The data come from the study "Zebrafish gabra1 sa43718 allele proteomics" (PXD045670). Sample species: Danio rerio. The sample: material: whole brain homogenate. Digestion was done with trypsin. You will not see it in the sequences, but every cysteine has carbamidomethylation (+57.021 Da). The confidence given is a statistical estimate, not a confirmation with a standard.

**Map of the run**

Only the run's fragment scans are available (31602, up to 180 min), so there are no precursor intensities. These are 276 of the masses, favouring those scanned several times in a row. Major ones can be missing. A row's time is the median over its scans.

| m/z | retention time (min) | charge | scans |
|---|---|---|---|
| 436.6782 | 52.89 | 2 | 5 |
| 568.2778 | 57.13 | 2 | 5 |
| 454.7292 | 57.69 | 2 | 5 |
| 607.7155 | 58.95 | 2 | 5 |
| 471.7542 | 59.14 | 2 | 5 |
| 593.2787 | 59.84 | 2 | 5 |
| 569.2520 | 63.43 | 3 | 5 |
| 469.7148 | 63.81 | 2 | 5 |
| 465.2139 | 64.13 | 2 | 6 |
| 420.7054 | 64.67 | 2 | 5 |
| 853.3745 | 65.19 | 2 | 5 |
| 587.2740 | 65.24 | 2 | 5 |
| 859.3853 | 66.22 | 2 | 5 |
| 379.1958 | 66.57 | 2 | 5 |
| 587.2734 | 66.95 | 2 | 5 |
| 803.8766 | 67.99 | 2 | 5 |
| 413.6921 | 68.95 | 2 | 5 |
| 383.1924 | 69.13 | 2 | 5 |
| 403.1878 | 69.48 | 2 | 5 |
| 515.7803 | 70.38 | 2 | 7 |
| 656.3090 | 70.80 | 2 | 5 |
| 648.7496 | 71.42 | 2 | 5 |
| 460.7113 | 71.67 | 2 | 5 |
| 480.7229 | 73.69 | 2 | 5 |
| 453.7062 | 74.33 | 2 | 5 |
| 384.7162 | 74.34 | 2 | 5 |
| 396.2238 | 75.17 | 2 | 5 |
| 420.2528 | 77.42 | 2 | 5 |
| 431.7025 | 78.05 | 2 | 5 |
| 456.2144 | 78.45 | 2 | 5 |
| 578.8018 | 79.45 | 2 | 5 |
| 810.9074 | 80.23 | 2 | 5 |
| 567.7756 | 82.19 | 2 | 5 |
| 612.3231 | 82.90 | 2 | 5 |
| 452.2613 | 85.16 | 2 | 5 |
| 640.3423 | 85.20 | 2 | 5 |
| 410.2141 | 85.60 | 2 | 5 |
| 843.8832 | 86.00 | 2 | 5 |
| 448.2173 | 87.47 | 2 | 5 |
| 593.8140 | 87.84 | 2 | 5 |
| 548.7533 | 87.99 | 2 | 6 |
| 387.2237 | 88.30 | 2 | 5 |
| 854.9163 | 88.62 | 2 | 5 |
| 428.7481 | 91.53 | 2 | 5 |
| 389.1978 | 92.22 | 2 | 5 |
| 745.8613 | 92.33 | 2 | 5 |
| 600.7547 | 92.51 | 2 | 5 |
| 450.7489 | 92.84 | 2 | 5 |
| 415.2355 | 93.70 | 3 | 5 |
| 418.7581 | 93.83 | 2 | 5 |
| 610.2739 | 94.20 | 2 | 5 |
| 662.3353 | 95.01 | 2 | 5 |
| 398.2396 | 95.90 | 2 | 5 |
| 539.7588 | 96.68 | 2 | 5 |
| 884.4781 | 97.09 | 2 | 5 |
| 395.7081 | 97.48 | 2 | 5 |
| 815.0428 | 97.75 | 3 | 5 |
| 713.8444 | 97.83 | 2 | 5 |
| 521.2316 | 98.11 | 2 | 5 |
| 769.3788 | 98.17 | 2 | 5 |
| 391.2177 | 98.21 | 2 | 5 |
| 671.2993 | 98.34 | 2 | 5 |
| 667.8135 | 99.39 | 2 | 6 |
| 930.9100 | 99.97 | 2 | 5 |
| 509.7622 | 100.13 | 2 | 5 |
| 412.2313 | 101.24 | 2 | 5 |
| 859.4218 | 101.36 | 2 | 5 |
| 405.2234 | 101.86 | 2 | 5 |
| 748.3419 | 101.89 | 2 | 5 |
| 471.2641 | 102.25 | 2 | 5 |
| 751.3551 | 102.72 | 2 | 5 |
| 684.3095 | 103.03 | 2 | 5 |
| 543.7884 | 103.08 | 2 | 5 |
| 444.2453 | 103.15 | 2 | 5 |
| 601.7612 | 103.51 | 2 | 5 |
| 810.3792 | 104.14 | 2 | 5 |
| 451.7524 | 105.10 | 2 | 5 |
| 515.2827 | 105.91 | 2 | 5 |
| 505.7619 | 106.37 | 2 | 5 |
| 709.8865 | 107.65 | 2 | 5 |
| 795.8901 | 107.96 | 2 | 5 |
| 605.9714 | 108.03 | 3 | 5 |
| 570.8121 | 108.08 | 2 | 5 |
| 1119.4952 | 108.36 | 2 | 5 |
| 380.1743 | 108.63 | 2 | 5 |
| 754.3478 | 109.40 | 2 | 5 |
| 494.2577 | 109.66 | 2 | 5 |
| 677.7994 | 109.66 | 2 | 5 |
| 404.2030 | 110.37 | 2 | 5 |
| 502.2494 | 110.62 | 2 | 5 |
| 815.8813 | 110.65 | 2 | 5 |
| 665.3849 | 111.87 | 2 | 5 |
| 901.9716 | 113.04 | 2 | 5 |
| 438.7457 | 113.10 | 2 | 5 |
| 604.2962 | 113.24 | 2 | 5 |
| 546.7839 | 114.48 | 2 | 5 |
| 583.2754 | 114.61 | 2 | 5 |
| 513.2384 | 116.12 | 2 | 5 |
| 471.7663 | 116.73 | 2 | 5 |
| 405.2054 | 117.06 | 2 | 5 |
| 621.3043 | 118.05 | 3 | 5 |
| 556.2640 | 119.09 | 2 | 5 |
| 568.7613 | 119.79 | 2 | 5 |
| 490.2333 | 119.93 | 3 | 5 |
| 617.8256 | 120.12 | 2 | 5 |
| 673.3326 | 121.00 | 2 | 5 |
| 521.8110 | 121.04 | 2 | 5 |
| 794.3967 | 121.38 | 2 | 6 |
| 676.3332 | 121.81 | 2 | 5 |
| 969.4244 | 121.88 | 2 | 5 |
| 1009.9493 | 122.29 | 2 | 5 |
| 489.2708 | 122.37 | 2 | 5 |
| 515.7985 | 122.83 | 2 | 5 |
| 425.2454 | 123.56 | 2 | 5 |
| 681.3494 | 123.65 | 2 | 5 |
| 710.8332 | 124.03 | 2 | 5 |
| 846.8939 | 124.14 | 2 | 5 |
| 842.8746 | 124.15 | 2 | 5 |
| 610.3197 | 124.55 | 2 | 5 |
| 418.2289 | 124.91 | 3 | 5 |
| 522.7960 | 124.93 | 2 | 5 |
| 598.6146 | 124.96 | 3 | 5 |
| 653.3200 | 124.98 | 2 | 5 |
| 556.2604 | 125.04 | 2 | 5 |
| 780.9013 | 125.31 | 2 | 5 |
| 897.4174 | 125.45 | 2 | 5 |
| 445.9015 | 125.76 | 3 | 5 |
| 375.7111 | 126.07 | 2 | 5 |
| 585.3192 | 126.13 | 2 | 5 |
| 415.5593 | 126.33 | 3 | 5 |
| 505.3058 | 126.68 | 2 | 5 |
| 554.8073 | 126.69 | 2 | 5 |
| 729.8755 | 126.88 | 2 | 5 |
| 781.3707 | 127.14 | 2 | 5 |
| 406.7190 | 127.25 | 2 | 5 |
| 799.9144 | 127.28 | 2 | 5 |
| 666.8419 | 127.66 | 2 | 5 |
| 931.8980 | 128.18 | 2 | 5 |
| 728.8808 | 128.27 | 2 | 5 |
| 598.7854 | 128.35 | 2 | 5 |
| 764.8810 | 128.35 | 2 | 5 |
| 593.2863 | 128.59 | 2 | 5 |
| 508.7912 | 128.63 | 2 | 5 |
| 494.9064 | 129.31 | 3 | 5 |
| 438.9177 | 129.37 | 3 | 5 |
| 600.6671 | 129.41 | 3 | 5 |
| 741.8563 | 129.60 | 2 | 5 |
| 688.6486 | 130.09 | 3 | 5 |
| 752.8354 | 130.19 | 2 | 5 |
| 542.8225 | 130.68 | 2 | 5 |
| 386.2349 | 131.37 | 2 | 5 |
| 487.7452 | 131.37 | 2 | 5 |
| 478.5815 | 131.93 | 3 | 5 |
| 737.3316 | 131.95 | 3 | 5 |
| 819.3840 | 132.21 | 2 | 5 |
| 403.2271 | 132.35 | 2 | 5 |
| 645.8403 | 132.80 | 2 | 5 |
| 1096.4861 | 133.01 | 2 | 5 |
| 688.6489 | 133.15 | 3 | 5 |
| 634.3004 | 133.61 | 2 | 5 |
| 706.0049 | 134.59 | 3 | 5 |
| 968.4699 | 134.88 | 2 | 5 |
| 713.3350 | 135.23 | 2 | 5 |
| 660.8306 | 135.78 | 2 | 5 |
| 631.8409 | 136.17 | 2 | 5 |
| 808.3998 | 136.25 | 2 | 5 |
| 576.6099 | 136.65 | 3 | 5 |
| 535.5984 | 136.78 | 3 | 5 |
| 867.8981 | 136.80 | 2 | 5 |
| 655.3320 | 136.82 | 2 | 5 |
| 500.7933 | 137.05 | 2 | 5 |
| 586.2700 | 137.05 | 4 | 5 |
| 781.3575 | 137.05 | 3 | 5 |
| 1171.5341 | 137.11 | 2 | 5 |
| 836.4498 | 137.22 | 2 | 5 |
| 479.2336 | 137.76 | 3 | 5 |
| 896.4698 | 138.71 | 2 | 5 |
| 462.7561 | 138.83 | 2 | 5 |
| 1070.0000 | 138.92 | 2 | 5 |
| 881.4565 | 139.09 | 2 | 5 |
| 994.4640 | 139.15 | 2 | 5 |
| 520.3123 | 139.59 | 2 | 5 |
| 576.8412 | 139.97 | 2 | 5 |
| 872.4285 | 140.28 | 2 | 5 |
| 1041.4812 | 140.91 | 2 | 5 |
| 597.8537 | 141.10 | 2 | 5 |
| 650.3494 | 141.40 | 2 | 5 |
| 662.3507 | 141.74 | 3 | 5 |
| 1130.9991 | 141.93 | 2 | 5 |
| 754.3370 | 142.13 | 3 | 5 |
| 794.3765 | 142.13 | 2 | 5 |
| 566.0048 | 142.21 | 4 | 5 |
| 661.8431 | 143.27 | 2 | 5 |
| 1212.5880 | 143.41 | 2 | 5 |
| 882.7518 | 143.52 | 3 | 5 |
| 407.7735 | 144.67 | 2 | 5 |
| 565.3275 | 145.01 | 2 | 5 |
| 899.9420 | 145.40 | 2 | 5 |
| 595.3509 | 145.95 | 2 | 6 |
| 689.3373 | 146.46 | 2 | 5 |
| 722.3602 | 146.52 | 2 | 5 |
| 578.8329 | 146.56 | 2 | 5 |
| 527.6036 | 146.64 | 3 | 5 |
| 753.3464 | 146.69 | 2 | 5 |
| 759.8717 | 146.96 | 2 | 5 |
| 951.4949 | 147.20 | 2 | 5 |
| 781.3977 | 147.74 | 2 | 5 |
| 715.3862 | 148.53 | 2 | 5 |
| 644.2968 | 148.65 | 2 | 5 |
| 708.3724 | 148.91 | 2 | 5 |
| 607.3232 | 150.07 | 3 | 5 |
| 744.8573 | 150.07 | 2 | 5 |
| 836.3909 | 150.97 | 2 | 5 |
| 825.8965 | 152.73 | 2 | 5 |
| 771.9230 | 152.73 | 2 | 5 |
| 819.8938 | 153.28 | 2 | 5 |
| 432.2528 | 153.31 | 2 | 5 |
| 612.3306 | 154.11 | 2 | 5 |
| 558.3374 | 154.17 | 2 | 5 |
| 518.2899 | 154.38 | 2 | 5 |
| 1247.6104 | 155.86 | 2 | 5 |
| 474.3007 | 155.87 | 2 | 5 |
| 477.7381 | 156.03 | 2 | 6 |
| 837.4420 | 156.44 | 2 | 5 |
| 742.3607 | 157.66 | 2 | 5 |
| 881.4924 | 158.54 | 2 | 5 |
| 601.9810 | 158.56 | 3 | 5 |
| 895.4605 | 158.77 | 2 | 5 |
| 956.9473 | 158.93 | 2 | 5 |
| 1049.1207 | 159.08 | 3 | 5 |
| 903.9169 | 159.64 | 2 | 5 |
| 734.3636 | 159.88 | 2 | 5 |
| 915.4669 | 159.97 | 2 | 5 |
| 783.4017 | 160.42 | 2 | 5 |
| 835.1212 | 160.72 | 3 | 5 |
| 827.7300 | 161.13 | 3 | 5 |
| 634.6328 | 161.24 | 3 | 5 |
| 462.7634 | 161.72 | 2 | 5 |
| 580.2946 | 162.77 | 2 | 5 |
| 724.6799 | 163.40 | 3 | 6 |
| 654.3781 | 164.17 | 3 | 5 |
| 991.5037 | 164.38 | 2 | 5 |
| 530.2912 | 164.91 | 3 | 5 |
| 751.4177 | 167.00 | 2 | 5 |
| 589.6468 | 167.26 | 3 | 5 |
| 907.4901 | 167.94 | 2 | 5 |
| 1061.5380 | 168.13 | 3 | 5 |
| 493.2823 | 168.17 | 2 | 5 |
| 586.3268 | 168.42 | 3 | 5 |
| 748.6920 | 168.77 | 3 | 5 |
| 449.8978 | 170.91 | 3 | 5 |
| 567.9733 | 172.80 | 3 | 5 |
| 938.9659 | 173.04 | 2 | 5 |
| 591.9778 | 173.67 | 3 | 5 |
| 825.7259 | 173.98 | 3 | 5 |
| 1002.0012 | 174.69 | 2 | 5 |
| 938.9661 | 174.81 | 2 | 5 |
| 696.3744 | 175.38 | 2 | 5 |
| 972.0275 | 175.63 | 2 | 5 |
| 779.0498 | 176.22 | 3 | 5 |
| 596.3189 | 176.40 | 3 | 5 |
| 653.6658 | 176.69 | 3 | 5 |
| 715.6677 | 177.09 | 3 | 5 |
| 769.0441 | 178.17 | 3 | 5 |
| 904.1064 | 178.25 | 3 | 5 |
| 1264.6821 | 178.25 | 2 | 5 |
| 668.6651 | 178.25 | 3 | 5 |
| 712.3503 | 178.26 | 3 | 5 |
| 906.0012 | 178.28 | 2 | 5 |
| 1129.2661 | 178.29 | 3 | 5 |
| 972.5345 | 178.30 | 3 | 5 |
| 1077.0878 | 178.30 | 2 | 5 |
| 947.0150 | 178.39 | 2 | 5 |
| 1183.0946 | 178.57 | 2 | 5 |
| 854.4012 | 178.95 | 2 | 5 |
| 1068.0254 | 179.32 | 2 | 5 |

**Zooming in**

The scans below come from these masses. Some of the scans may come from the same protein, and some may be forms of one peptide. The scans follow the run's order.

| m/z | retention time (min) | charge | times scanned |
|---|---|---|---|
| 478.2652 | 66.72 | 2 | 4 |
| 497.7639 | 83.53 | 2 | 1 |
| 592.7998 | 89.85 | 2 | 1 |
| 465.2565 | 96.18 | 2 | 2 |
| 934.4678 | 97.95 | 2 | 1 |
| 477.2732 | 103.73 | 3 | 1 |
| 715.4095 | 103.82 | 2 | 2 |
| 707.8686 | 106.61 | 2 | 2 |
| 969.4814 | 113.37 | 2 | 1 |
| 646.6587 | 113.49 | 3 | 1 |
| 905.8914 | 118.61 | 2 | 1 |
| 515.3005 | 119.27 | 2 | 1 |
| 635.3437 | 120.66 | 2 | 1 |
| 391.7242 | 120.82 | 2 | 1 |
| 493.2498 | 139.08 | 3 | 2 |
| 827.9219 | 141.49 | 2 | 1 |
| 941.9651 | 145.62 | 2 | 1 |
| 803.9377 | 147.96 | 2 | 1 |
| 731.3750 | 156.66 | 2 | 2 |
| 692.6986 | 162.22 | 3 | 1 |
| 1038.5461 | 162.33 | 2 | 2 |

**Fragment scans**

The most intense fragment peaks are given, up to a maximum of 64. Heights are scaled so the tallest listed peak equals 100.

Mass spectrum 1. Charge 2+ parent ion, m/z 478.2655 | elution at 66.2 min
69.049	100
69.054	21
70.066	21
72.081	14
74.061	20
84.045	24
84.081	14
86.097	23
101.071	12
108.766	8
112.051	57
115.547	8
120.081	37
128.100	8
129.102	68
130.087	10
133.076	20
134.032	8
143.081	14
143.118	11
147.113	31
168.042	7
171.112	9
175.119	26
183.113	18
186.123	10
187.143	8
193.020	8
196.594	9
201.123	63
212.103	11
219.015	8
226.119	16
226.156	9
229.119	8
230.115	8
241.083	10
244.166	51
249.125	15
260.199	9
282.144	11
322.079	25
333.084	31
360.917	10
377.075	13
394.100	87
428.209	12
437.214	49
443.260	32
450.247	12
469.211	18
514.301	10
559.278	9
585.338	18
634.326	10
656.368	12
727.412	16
Peaks accounted for: 147.113 [y1], 443.260 [y4], 514.301 [y5], 585.338 [y6], 727.412 [y8], 229.119 [b2], 129.102 [y1-H2O], 130.087 [y1-NH3], 282.144 [b3-H2O], 201.123 [a2], 70.066 [P immonium], 72.081 [V immonium], 84.045 [E-H2O immonium], 84.081 [K-NH3 immonium], 101.071 [Q immonium]
Candidate: EVAAAAPQAK
Assignment confidence: near certain, 99%

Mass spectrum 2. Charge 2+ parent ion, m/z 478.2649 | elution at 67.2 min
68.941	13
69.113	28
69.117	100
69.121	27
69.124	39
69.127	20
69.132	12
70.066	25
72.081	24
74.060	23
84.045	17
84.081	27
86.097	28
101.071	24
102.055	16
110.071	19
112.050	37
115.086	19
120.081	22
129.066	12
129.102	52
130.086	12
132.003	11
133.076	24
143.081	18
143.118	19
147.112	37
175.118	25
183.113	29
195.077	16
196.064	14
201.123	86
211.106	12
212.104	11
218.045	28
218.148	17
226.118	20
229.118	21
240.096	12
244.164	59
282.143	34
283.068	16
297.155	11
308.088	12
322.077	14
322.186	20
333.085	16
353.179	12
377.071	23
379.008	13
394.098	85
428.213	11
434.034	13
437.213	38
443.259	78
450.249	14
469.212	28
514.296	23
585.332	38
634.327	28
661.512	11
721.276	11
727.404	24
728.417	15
Same precursor as scan 1. The peaks in common include that scan's b2, y1, y4, y5, y6 and y8.
Peaks accounted for: 147.112 [y1], 218.148 [y2], 443.259 [y4], 514.296 [y5], 585.332 [y6], 727.404 [y8], 229.118 [b2], 129.102 [y1-H2O], 130.086 [y1-NH3], 211.106 [b2-H2O], 282.143 [b3-H2O], 353.179 [b4-H2O], 102.055 [a1], 201.123 [a2], 297.155 [int. APQ], 70.066 [P immonium], 72.081 [V immonium], 84.045 [E-H2O immonium], 84.081 [K-NH3 immonium], 101.071 [Q immonium]
Candidate: EVAAAAPQAK
Assignment confidence: near certain, 99%

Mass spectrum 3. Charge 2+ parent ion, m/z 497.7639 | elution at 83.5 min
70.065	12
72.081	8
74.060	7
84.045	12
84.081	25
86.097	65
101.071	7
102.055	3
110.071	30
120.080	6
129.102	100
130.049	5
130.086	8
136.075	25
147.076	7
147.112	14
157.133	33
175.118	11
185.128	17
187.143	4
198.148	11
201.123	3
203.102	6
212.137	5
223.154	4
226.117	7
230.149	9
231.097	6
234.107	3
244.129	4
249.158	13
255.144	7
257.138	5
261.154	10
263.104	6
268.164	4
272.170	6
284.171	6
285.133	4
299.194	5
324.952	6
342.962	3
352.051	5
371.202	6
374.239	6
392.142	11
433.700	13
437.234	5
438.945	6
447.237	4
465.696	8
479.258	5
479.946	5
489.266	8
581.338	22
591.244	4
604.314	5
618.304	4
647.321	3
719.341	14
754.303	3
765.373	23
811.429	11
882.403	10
Peaks accounted for: 147.112 [y1], 261.154 [y2], 374.239 [y3], 489.266 [y4], 618.304 [y5], 765.373 [y6], 447.237 [y7++], 230.149 [b2], 129.102 [y1-H2O], 130.086 [y1-NH3], 244.129 [y2-NH3], 212.137 [b2-H2O], 74.060 [a1], 392.142 [int. FED], 84.045 [E-H2O immonium], 84.081 [K-NH3 immonium], 86.097 [L/I immonium], 102.055 [E immonium], 120.080 [F immonium]
Candidate: TKFEDLNK
Assignment confidence: near certain, 99%

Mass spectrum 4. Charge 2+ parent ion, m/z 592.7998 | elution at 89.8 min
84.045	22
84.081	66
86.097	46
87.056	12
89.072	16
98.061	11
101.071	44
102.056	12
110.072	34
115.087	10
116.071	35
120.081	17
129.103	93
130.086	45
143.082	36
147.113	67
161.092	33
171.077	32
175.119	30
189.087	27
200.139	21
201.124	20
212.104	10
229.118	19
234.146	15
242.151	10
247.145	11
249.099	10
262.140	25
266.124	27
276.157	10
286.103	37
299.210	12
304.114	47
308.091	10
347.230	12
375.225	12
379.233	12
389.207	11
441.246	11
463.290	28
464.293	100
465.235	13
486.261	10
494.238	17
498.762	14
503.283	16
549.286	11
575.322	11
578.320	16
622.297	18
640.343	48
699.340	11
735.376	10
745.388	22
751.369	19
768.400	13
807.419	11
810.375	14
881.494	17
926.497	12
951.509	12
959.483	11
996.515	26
Peaks accounted for: 147.113 [y1], 262.140 [y2], 375.225 [y3], 503.283 [y4], 640.343 [y5], 768.400 [y6], 881.494 [y7], 441.246 [y7++], 996.515 [y8], 498.762 [y8++], 549.286 [y9++], 189.087 [b2], 304.114 [b3], 810.375 [b7], 129.103 [y1-H2O], 130.086 [y1-NH3], 486.261 [y4-NH3], 751.369 [y6-NH3], 171.077 [b2-H2O], 286.103 [b3-H2O], 161.092 [a2], 201.124 [int. DL-CO], 229.118 [int. DL], 242.151 [int. LQ], 266.124 [int. QH], 494.238 [int. DLQH], 84.045 [Q-NH3 immonium], 84.081 [K-NH3 immonium], 86.097 [L/I immonium], 101.071 [Q immonium], 110.072 [H immonium]
Candidate: STDLQHQLDK
Assignment confidence: near certain, 99%

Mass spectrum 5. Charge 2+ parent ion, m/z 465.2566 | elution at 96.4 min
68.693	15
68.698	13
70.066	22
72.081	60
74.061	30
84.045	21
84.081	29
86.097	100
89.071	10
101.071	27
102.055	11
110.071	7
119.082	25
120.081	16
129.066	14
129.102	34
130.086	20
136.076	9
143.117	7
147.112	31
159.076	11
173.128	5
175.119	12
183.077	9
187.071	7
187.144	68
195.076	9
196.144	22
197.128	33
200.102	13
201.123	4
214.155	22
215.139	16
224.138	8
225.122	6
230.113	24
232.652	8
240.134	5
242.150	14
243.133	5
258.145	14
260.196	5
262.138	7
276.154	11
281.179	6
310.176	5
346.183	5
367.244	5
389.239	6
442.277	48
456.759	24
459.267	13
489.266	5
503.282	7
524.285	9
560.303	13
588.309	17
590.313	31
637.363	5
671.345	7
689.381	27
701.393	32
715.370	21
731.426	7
Peaks accounted for: 147.112 [y1], 262.138 [y2], 489.266 [y4], 560.303 [y5], 129.066 [b2], 242.150 [b3], 129.102 [y1-H2O], 130.086 [y1-NH3], 224.138 [b3-H2O], 101.071 [a2], 214.155 [a3], 84.045 [Q-NH3 immonium], 84.081 [K-NH3 immonium], 86.097 [L/I immonium]
Candidate: GALQANLDK
Assignment confidence: near certain, 99%

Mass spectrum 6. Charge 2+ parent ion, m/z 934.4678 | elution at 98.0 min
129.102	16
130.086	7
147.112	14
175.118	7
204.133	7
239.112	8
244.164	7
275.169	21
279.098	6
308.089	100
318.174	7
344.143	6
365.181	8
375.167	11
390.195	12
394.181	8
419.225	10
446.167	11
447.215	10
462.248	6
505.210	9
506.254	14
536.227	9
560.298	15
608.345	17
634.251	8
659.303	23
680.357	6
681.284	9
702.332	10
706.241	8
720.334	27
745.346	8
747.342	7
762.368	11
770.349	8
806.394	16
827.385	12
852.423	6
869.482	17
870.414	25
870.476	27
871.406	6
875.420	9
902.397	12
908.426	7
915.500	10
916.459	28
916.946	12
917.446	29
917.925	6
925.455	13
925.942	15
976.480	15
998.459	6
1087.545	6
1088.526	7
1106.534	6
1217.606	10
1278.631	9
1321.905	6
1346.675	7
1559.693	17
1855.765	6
Peaks accounted for: 147.112 [y1], 204.133 [y2], 318.174 [y3], 419.225 [y4], 506.254 [y5], 762.368 [y7], 1346.675 [y12], 806.394 [y14++], 394.181 [b3], 129.102 [y1-H2O], 130.086 [y1-NH3], 745.346 [y7-NH3], 239.112 [b2-H2O], 505.210 [b4-NH3], 634.251 [b5-NH3], 747.342 [b6-NH3], 925.455 [precursor-H2O++], 925.942 [precursor-NH3++]
Candidate: QQHQELQTLQQSTNGK
Assignment confidence: near certain, 99%

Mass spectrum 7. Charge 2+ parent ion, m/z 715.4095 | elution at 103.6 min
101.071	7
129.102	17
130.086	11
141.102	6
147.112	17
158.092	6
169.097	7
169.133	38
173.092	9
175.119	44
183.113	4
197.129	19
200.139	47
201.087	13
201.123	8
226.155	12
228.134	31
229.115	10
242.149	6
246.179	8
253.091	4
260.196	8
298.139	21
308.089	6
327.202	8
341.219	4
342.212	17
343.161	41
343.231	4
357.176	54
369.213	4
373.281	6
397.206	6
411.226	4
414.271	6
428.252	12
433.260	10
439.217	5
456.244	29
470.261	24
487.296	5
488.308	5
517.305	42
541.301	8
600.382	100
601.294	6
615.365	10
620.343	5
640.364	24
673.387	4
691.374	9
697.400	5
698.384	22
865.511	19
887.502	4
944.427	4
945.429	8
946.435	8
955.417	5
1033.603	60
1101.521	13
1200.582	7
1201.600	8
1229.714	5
Peaks accounted for: 147.112 [y1], 246.179 [y2], 343.231 [y3], 414.271 [y4], 640.364 [y6], 865.511 [y8], 433.260 [y8++], 1033.603 [y10], 517.305 [y10++], 1229.714 [y12], 615.365 [y12++], 201.087 [b2], 298.139 [b3], 397.206 [b4], 887.502 [b9], 129.102 [y1-H2O], 130.086 [y1-NH3], 173.092 [a2], 369.213 [a4], 620.343 [int. PAPKPE]
Candidate: AEPVPAPKPEAPVK
Assignment confidence: near certain, 99%

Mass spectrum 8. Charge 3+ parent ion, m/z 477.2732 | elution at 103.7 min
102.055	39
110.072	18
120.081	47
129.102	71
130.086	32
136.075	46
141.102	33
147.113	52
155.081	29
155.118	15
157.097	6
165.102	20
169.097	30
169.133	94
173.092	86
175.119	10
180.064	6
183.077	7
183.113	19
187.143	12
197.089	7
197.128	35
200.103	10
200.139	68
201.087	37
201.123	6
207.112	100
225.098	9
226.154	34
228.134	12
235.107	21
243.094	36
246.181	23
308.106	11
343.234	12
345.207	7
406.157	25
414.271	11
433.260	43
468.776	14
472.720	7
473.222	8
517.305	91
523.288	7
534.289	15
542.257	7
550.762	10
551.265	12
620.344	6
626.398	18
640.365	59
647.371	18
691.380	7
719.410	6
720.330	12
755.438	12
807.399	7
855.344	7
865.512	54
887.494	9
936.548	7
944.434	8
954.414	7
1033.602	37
Same neutral mass as scan 7, in a different charge state and at about the same time. The peaks in common include scan 7's y2, y3, y4, y6, y8, y8++, y10 and y10++.
Peaks accounted for: 147.113 [y1], 246.181 [y2], 343.234 [y3], 414.271 [y4], 640.365 [y6], 865.512 [y8], 433.260 [y8++], 936.548 [y9], 468.776 [y9++], 1033.602 [y10], 517.305 [y10++], 201.087 [b2], 887.494 [b9], 129.102 [y1-H2O], 130.086 [y1-NH3], 183.077 [b2-H2O], 173.092 [a2], 523.288 [int. PKPEA], 102.055 [E immonium]
Candidate: AEPVPAPKPEAPVK
Assignment confidence: near certain, 99%

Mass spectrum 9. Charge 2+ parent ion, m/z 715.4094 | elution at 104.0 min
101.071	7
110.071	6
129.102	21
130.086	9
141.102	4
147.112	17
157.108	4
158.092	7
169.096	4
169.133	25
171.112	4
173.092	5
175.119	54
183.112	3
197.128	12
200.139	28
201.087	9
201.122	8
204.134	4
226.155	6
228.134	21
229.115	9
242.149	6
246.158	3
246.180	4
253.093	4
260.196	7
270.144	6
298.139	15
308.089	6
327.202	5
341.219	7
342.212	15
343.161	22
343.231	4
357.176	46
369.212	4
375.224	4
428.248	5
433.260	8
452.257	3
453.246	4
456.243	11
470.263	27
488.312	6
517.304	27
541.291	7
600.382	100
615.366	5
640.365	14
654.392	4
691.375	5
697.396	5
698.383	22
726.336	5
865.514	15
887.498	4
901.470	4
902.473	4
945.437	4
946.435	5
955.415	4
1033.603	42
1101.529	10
Same precursor as scan 7 and at about the same time. Recurring here: that scan's y2, y3, y6, y8, y8++, y10, y10++ and y12++.
Peaks accounted for: 147.112 [y1], 246.180 [y2], 343.231 [y3], 640.365 [y6], 865.514 [y8], 433.260 [y8++], 1033.603 [y10], 517.304 [y10++], 615.366 [y12++], 201.087 [b2], 298.139 [b3], 887.498 [b9], 129.102 [y1-H2O], 130.086 [y1-NH3], 173.092 [a2], 270.144 [a3]
Candidate: AEPVPAPKPEAPVK
Assignment confidence: near certain, 99%

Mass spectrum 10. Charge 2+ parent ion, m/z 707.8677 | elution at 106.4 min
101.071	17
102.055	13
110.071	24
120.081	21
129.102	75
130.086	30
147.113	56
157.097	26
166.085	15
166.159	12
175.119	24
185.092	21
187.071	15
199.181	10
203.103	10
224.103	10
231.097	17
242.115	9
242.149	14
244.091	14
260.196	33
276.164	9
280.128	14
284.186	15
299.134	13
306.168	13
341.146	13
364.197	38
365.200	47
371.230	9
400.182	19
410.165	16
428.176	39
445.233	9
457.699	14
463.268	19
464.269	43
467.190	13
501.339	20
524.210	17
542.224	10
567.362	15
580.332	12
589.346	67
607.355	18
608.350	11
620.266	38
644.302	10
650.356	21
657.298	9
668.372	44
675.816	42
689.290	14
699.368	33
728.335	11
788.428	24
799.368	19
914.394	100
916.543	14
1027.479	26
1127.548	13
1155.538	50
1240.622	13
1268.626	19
Peaks accounted for: 147.113 [y1], 260.196 [y2], 501.339 [y4], 650.356 [y11++], 657.298 [b5], 728.335 [b6], 799.368 [b7], 914.394 [b8], 457.699 [b8++], 1027.479 [b9], 1155.538 [b10], 1268.626 [b11], 129.102 [y1-H2O], 130.086 [y1-NH3], 371.230 [y3-NH3], 1127.548 [a10], 1240.622 [a11], 101.071 [Q immonium], 102.055 [E immonium]
Candidate: DREQQAADLQLK
Assignment confidence: near certain, 99%

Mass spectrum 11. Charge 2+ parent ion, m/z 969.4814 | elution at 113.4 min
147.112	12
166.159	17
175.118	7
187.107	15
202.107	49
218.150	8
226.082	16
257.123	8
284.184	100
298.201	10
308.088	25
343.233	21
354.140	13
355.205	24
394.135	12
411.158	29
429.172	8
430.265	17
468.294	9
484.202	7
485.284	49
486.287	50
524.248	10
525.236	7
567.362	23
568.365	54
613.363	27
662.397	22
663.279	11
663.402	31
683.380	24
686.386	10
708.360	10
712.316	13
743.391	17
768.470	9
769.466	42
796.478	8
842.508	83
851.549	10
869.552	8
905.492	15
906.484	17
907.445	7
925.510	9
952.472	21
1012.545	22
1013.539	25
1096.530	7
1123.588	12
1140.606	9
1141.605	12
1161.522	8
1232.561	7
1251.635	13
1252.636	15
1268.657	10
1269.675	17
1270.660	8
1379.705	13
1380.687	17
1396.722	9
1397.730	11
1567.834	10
Peaks accounted for: 147.112 [y1], 218.150 [y2], 355.205 [y3], 468.294 [y4], 683.380 [y6], 796.478 [y7], 925.510 [y8], 1012.545 [y9], 1140.606 [y10], 1268.657 [y11], 1396.722 [y12], 429.172 [b4], 1123.588 [y10-NH3], 1251.635 [y11-NH3], 1379.705 [y12-NH3], 226.082 [b2-H2O], 354.140 [b3-H2O], 411.158 [b4-H2O], 524.248 [b5-H2O], 525.236 [b5-NH3], 1141.605 [y10 iso1], 1252.636 [y11-NH3 iso1], 1397.730 [y12 iso1]
Candidate: ENQGLQQQSEISQLHAK
Assignment confidence: very likely, 90%

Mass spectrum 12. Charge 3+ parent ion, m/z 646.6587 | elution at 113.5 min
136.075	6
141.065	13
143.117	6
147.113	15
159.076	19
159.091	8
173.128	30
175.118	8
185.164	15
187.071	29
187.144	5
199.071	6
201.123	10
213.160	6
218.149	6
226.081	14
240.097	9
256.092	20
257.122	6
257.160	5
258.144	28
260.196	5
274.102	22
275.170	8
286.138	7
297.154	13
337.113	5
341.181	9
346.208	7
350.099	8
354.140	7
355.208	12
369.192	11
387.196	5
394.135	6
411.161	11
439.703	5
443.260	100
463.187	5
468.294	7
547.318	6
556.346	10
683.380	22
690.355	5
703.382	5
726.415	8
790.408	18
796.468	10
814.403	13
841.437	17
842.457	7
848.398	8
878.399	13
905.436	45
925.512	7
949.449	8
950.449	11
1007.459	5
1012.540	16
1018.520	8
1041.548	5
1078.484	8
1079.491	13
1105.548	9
Same neutral mass as scan 11, in a different charge state and at about the same time. Recurring here: that scan's y1, y2, y3, y4, y6, y7, y8 and y9.
Peaks accounted for: 147.113 [y1], 218.149 [y2], 355.208 [y3], 468.294 [y4], 683.380 [y6], 796.468 [y7], 925.512 [y8], 1012.540 [y9], 201.123 [y2-NH3], 690.355 [y12-NH3++], 226.081 [b2-H2O], 354.140 [b3-H2O], 411.161 [b4-H2O]
Candidate: ENQGLQQQSEISQLHAK
Assignment confidence: near certain, 99%
Apparently also in the isolation window: GESIDSM(+15.99)IPAQK/2 at m/z 646.31, with 187.071 [b2], 274.102 [b3], 275.170 [y2], 346.208 [y3], 443.260 [y4], 556.346 [y5], 703.382 [y6], 790.408 [y7], 905.436 [y8], 1018.520 [y9], 1105.548 [y10]

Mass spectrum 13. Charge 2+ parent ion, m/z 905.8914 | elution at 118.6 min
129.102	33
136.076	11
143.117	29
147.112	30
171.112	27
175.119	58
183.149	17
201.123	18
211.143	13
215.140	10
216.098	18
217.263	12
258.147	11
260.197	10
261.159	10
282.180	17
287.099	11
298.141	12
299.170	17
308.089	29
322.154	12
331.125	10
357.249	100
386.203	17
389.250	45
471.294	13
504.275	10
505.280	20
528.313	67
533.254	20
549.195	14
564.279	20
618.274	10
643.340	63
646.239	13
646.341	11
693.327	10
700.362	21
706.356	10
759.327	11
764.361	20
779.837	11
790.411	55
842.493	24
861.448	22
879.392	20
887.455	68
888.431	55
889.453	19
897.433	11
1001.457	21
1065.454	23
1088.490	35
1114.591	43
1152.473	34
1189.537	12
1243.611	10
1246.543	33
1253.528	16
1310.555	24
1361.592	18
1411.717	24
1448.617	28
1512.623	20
Peaks accounted for: 175.119 [y1], 322.154 [y2], 564.279 [y4], 693.327 [y5], 764.361 [y6], 879.392 [y7], 1065.454 [y9], 1152.473 [y10], 1253.528 [y11], 1310.555 [y12], 1512.623 [y14], 171.112 [b2], 299.170 [b3], 386.203 [b4], 700.362 [y6-CH4SO], 1001.457 [y9-CH4SO], 1088.490 [y10-CH4SO], 1189.537 [y11-CH4SO], 618.274 [y11-H2O++], 1448.617 [y14-CH4SO], 143.117 [a2], 331.125 [int. QSD]
Candidate: GLQSDGTSGEDAELEM(+15.99)R
Assignment confidence: near certain, 99%

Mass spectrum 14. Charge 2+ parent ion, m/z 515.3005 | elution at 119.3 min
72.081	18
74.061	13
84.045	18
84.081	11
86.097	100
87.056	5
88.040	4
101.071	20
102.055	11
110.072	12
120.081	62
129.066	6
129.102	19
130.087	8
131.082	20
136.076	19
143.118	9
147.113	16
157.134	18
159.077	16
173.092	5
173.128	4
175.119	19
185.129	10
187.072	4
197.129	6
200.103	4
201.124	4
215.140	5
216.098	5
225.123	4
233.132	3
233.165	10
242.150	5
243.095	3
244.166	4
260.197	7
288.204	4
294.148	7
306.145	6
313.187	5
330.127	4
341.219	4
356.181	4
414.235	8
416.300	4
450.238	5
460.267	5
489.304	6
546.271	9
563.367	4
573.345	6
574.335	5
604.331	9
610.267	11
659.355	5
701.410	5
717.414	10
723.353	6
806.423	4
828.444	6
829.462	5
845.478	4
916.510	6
Peaks accounted for: 147.113 [y1], 260.197 [y2], 489.304 [y4], 604.331 [y5], 717.414 [y6], 845.478 [y7], 916.510 [y8], 185.129 [b2], 313.187 [b3], 129.102 [y1-H2O], 130.087 [y1-NH3], 828.444 [y7-NH3], 414.235 [y7-H2O++], 157.134 [a2], 74.061 [T immonium], 84.045 [Q-NH3 immonium], 84.081 [K-NH3 immonium], 86.097 [L/I immonium], 88.040 [D immonium], 101.071 [Q immonium]
Candidate: IAQLDTQLK
Assignment confidence: near certain, 99%
Apparently also in the isolation window: SAFLCGVM(+15.99)K/2 at m/z 514.75, with 159.077 [b2], 294.148 [y2], 306.145 [b3], 450.238 [y4], 610.267 [y5], 723.353 [y6]

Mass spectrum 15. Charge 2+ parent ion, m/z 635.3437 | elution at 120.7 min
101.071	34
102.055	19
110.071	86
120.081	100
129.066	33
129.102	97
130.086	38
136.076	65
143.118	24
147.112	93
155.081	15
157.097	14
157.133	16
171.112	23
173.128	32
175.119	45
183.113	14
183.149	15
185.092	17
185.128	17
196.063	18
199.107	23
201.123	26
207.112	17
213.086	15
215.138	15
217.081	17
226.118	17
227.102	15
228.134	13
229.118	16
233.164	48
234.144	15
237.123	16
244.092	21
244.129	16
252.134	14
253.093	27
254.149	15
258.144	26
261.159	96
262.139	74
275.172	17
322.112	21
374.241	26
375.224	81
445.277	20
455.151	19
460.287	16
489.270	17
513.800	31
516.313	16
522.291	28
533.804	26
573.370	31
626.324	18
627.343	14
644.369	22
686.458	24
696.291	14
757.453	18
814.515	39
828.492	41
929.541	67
Peaks accounted for: 147.112 [y1], 275.172 [y2], 374.241 [y3], 445.277 [y4], 516.313 [y5], 644.369 [y6], 757.453 [y7], 828.492 [y8], 929.541 [y9], 513.800 [y10++], 129.066 [b2], 244.092 [b3], 129.102 [y1-H2O], 130.086 [y1-NH3], 258.144 [y2-NH3], 627.343 [y6-NH3], 101.071 [a2]
Candidate: GADPTAIQAAVQK
Assignment confidence: near certain, 99%
Apparently also in the isolation window: SDHDQIIATLR/2 at m/z 634.83, with 175.119 [y1], 455.151 [b4], 460.287 [y4], 573.370 [y5], 686.458 [y6], 696.291 [b6], 814.515 [y7]

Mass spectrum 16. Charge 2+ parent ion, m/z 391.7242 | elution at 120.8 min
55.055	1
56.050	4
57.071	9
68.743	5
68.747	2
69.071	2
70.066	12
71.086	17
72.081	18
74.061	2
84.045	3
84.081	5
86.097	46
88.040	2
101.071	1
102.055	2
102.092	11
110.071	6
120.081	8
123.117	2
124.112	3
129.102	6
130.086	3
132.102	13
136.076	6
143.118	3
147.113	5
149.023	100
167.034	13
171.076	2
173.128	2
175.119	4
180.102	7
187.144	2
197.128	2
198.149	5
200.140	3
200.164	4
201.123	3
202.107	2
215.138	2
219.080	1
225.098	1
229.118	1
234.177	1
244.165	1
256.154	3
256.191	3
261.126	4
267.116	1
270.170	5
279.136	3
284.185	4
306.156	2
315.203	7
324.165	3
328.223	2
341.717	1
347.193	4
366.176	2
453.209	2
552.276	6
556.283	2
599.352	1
Peaks accounted for: 147.113 [y1], 244.165 [y2], 315.203 [y3], 229.118 [b2], 129.102 [y1-H2O], 130.086 [y1-NH3], 201.123 [a2], 70.066 [P immonium], 72.081 [V immonium], 84.045 [E-H2O immonium], 84.081 [K-NH3 immonium], 102.055 [E immonium]
Candidate: VEAAPAPK
Assignment confidence: very likely, 85%

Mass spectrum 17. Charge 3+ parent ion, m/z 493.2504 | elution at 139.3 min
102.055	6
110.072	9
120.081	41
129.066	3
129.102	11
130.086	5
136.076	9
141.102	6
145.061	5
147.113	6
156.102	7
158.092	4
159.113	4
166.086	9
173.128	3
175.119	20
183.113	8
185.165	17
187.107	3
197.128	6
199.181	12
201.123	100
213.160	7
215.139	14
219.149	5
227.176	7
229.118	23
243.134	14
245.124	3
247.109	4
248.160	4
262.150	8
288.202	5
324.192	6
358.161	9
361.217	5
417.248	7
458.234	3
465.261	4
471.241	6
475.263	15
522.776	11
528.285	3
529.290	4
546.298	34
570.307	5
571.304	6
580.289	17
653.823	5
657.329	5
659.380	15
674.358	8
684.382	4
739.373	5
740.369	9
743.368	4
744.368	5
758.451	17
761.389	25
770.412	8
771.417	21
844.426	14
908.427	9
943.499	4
Peaks accounted for: 175.119 [y1], 262.150 [y2], 361.217 [y3], 475.263 [y4], 546.298 [y5], 674.358 [y6], 761.389 [y7], 908.427 [y8], 229.118 [b2], 358.161 [b3], 471.241 [b4], 570.307 [b5], 158.092 [y1-NH3], 245.124 [y2-NH3], 458.234 [y4-NH3], 528.285 [y5-H2O], 657.329 [y6-NH3], 744.368 [y7-NH3], 844.426 [y8-CH4SO], 943.499 [y9-CH4SO], 201.123 [a2], 739.373 [precursor++], 159.113 [int. VS-CO], 185.165 [int. LV-CO], 187.107 [int. VS], 213.160 [int. LV], 215.139 [int. IE-CO], 243.134 [int. IE], 247.109 [int. VM(+15.99)], 102.055 [E immonium]
Candidate: DIELVM(+15.99)SQANVSR
Assignment confidence: near certain, 99%

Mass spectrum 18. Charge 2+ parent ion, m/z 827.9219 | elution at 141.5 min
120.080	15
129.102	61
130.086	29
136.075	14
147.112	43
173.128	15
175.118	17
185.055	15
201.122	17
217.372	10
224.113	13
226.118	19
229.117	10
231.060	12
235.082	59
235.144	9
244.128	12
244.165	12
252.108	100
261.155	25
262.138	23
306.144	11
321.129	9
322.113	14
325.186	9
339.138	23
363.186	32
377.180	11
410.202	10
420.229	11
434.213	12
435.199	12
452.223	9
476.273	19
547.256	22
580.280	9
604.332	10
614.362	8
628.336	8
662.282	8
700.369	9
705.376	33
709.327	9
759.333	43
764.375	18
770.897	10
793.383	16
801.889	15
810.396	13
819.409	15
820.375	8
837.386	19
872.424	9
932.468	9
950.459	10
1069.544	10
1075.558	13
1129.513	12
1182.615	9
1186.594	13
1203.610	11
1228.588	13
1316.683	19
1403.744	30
Peaks accounted for: 147.112 [y1], 262.138 [y2], 363.186 [y3], 476.273 [y4], 604.332 [y5], 705.376 [y6], 1075.558 [y9], 1203.610 [y10], 1316.683 [y11], 1403.744 [y12], 770.897 [y13++], 252.108 [b2], 339.138 [b3], 452.223 [b4], 580.280 [b5], 709.327 [b6], 837.386 [b7], 950.459 [b8], 129.102 [y1-H2O], 130.086 [y1-NH3], 244.128 [y2-H2O], 1186.594 [y10-NH3], 235.082 [b2-NH3], 321.129 [b3-H2O], 322.113 [b3-NH3], 434.213 [b4-H2O], 435.199 [b4-NH3], 932.468 [b8-H2O], 224.113 [a2], 819.409 [precursor-NH3++], 173.128 [int. SL-CO], 201.122 [int. SL]
Candidate: NHSLQEQITQLTDK
Assignment confidence: near certain, 99%

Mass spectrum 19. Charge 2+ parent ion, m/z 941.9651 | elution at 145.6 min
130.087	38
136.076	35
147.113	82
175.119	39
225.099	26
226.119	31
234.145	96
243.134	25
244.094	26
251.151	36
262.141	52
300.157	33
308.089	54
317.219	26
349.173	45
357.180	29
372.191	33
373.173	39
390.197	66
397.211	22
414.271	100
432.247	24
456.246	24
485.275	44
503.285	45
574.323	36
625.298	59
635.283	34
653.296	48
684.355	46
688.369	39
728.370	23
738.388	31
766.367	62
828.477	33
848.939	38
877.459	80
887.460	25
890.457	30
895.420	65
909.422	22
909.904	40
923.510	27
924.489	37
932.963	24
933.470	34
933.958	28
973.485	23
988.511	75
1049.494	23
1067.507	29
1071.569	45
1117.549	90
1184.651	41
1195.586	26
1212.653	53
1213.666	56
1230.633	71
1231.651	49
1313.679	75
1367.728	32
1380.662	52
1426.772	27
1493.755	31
Peaks accounted for: 147.113 [y1], 262.141 [y2], 390.197 [y3], 503.285 [y4], 574.323 [y5], 688.369 [y6], 887.460 [y8], 988.511 [y9], 1117.549 [y10], 1230.633 [y11], 684.355 [y12++], 848.939 [y15++], 300.157 [b3], 653.296 [b6], 766.367 [b7], 895.420 [b8], 1067.507 [b10], 1195.586 [b11], 1380.662 [b13], 1493.755 [b14], 130.087 [y1-NH3], 372.191 [y3-H2O], 373.173 [y3-NH3], 485.275 [y4-H2O], 635.283 [b6-H2O], 1049.494 [b10-H2O], 625.298 [a6], 932.963 [precursor-H2O++], 933.470 [precursor-NH3++], 225.099 [int. SH], 243.134 [int. LE], 244.094 [int. QD], 251.151 [int. HL], 357.180 [int. LQD]
Candidate: ADLESHLETAQNALQDK
Assignment confidence: near certain, 99%

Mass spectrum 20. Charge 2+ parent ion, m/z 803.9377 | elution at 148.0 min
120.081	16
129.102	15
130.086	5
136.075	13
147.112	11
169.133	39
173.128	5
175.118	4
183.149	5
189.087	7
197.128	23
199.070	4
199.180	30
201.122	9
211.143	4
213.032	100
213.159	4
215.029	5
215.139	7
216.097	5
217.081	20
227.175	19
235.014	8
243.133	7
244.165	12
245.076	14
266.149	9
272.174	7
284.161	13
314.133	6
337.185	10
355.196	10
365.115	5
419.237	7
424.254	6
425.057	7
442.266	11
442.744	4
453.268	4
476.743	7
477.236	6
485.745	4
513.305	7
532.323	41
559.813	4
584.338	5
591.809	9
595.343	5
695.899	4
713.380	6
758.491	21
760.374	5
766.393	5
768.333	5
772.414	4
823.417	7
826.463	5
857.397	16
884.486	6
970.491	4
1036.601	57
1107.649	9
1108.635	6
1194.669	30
Peaks accounted for: 147.112 [y1], 244.165 [y2], 442.266 [y4], 513.305 [y5], 584.338 [y6], 713.380 [y7], 826.463 [y8], 1036.601 [y10], 1194.669 [y12], 695.899 [y14++], 217.081 [b2], 314.133 [b3], 129.102 [y1-H2O], 130.086 [y1-NH3], 424.254 [y4-H2O], 199.070 [b2-H2O], 189.087 [a2], 266.149 [int. PVS-H2O], 284.161 [int. PVS], 355.196 [int. PVSA], 453.268 [int. PLIE], 595.343 [int. PLIEAA]
Candidate: SEPVSAPLIEAAPTPK
Assignment confidence: near certain, 99%

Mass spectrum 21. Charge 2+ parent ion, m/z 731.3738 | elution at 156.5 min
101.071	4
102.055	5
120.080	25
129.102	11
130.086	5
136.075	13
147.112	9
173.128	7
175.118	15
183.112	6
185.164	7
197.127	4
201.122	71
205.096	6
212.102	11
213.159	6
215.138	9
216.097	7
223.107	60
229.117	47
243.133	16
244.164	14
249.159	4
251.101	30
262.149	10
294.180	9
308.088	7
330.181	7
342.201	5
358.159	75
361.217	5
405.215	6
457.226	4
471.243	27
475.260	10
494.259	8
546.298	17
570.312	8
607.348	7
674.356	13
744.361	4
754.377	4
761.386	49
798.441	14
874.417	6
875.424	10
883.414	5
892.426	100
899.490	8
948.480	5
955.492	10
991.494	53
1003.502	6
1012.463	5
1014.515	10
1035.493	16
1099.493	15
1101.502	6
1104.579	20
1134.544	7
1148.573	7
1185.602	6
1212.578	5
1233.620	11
Against scan 17, the neutral mass is about 16.00 Da lighter. Recurring here: scan 17's b5, y1, y2, y3, y4, y5, y6 and y7. Shifted by that mass: that scan's y8 to 892.426.
Peaks accounted for: 175.118 [y1], 262.149 [y2], 361.217 [y3], 475.260 [y4], 546.298 [y5], 674.356 [y6], 761.386 [y7], 892.426 [y8], 991.494 [y9], 1104.579 [y10], 1233.620 [y11], 229.117 [b2], 358.159 [b3], 471.243 [b4], 570.312 [b5], 744.361 [y7-NH3], 874.417 [y8-H2O], 201.122 [a2], 185.164 [int. LV-CO], 213.159 [int. LV], 215.138 [int. IE-CO], 216.097 [int. SQ], 243.133 [int. IE], 342.201 [int. ELV], 101.071 [Q immonium], 102.055 [E immonium]
Candidate: DIELVMSQANVSR
Assignment confidence: near certain, 99%
Apparently also in the isolation window: SYLSEEM(+15.99)LAEFK/2 at m/z 731.84, with 147.112 [y1], 251.101 [b2], 294.180 [y2], 494.259 [y4], 754.377 [y6], 883.414 [y7], 1012.463 [y8], 1099.493 [y9], 1212.578 [y10]

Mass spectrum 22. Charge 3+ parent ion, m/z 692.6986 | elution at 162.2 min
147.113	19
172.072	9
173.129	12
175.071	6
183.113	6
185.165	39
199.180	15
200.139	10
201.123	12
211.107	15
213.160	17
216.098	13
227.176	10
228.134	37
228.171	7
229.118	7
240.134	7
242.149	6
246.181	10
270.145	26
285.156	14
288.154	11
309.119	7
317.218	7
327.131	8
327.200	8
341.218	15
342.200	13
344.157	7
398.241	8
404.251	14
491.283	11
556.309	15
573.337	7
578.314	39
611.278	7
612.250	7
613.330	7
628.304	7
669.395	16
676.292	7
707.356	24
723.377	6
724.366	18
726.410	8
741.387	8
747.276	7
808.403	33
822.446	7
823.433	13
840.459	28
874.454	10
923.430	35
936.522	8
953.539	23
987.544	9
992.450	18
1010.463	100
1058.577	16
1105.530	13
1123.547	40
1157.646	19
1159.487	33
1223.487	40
Peaks accounted for: 147.113 [y1], 246.181 [y2], 317.218 [y3], 404.251 [y4], 491.283 [y5], 578.314 [y6], 707.356 [y7], 808.403 [y8], 923.430 [y9], 1010.463 [y10], 1123.547 [y11], 213.160 [b2], 341.218 [b3], 556.309 [b5], 669.395 [b6], 726.410 [b7], 840.459 [b8], 953.539 [b9], 228.171 [y2-H2O], 992.450 [y10-H2O], 1105.530 [y11-H2O], 822.446 [b8-H2O], 823.433 [b8-NH3], 936.522 [b9-NH3], 185.165 [a2], 172.072 [int. GN], 173.129 [int. LS-CO], 175.071 [int. SS], 183.113 [int. LS-H2O], 199.180 [int. IL-CO], 200.139 [int. VQ-CO], 201.123 [int. LS], 216.098 [int. QS], 227.176 [int. IL], 228.134 [int. VQ], 242.149 [int. QL], 285.156 [int. LGN], 344.157 [int. QSQ], 398.241 [int. LGNI]
Candidate: LVQSQLGNILSDTESSSAVK
Assignment confidence: near certain, 99%

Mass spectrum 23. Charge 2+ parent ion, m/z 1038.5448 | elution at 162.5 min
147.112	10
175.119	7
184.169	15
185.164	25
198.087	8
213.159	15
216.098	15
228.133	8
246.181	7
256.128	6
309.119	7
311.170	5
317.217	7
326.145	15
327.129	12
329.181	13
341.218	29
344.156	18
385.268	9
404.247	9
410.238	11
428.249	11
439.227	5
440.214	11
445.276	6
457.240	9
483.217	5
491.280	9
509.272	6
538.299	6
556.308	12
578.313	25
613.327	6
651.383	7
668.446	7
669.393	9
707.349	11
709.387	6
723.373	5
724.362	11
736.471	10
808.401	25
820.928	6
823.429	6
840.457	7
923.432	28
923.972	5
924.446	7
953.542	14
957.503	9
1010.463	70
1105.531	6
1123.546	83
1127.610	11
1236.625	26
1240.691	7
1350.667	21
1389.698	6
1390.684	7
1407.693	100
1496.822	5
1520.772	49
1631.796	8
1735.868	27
The same neutral mass as scan 22, in a different charge state and at about the same time. Recurring here: scan 22's y4, y5, y6, y7, y8, y9, y10 and y11.
Peaks accounted for: 147.112 [y1], 246.181 [y2], 317.217 [y3], 404.247 [y4], 491.280 [y5], 578.313 [y6], 707.349 [y7], 808.401 [y8], 923.432 [y9], 1010.463 [y10], 1123.546 [y11], 1236.625 [y12], 1350.667 [y13], 1407.693 [y14], 1520.772 [y15], 1735.868 [y17], 213.159 [b2], 341.218 [b3], 428.249 [b4], 556.308 [b5], 669.393 [b6], 840.457 [b8], 953.542 [b9], 1105.531 [y11-H2O], 1631.796 [y16-NH3], 410.238 [b4-H2O], 538.299 [b5-H2O], 651.383 [b6-H2O], 709.387 [b7-NH3], 823.429 [b8-NH3], 185.164 [a2], 198.087 [int. QS-H2O], 216.098 [int. QS], 228.133 [int. VQ], 311.170 [int. SQL-H2O], 326.145 [int. QSQ-H2O], 329.181 [int. SQL], 344.156 [int. QSQ], 457.240 [int. QSQL]
Candidate: LVQSQLGNILSDTESSSAVK
Assignment confidence: near certain, 99%

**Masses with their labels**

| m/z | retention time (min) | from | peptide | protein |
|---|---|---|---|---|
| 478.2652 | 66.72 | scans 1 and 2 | EVAAAAPQAK | naca |
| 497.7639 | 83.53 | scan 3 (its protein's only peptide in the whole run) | TKFEDLNK | gnai2a (rests on one peptide) |
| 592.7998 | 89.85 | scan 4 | STDLQHQLDK | eea1 |
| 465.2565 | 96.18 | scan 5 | GALQANLDK | eea1 |
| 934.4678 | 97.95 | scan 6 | QQHQELQTLQQSTNGK | eea1 |
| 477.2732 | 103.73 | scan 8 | AEPVPAPKPEAPVK | naca |
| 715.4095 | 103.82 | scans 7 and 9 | AEPVPAPKPEAPVK | naca |
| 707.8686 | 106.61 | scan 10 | DREQQAADLQLK | eea1 |
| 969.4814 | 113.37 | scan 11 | ENQGLQQQSEISQLHAK | eea1 |
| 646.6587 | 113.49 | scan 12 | ENQGLQQQSEISQLHAK | eea1 |
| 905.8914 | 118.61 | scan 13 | GLQSDGTSGEDAELEM(+15.99)R | eea1 |
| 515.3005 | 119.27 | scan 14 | IAQLDTQLK | eea1 |
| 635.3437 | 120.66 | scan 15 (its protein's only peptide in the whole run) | GADPTAIQAAVQK | hip1rb (rests on one peptide) |
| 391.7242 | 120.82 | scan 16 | VEAAPAPK | naca |
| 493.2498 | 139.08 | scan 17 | DIELVM(+15.99)SQANVSR | naca |
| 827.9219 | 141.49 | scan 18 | NHSLQEQITQLTDK | eea1 |
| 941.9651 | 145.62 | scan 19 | ADLESHLETAQNALQDK | eea1 |
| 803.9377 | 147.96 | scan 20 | SEPVSAPLIEAAPTPK | naca |
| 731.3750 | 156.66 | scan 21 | DIELVMSQANVSR | naca |
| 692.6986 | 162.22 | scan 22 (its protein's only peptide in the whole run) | LVQSQLGNILSDTESSSAVK | si:ch211-105c13.3 (rests on one peptide) |
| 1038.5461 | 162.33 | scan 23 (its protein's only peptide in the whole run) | LVQSQLGNILSDTESSSAVK | si:ch211-105c13.3 (rests on one peptide) |

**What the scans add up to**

- Scans 1, 2, 7, 8, 9, 16, 17, 20 and 21: 5 peptides of Nascent polypeptide-associated complex subunit alpha isoform X1 (naca, A0AC58IIH6). These scans cover residues 375-384, 449-462, 675-690, 778-785 and 996-1008 of its 1031 residues.
- Scans 4, 5, 6, 10, 11, 12, 13, 14, 18 and 19: 9 peptides of Early endosome antigen 1 (eea1, F1QS51). These scans cover residues 114-130, 393-409, 437-448, 463-472, 475-490, 557-570, 624-632, 650-666 and 797-805 of its 1398 residues.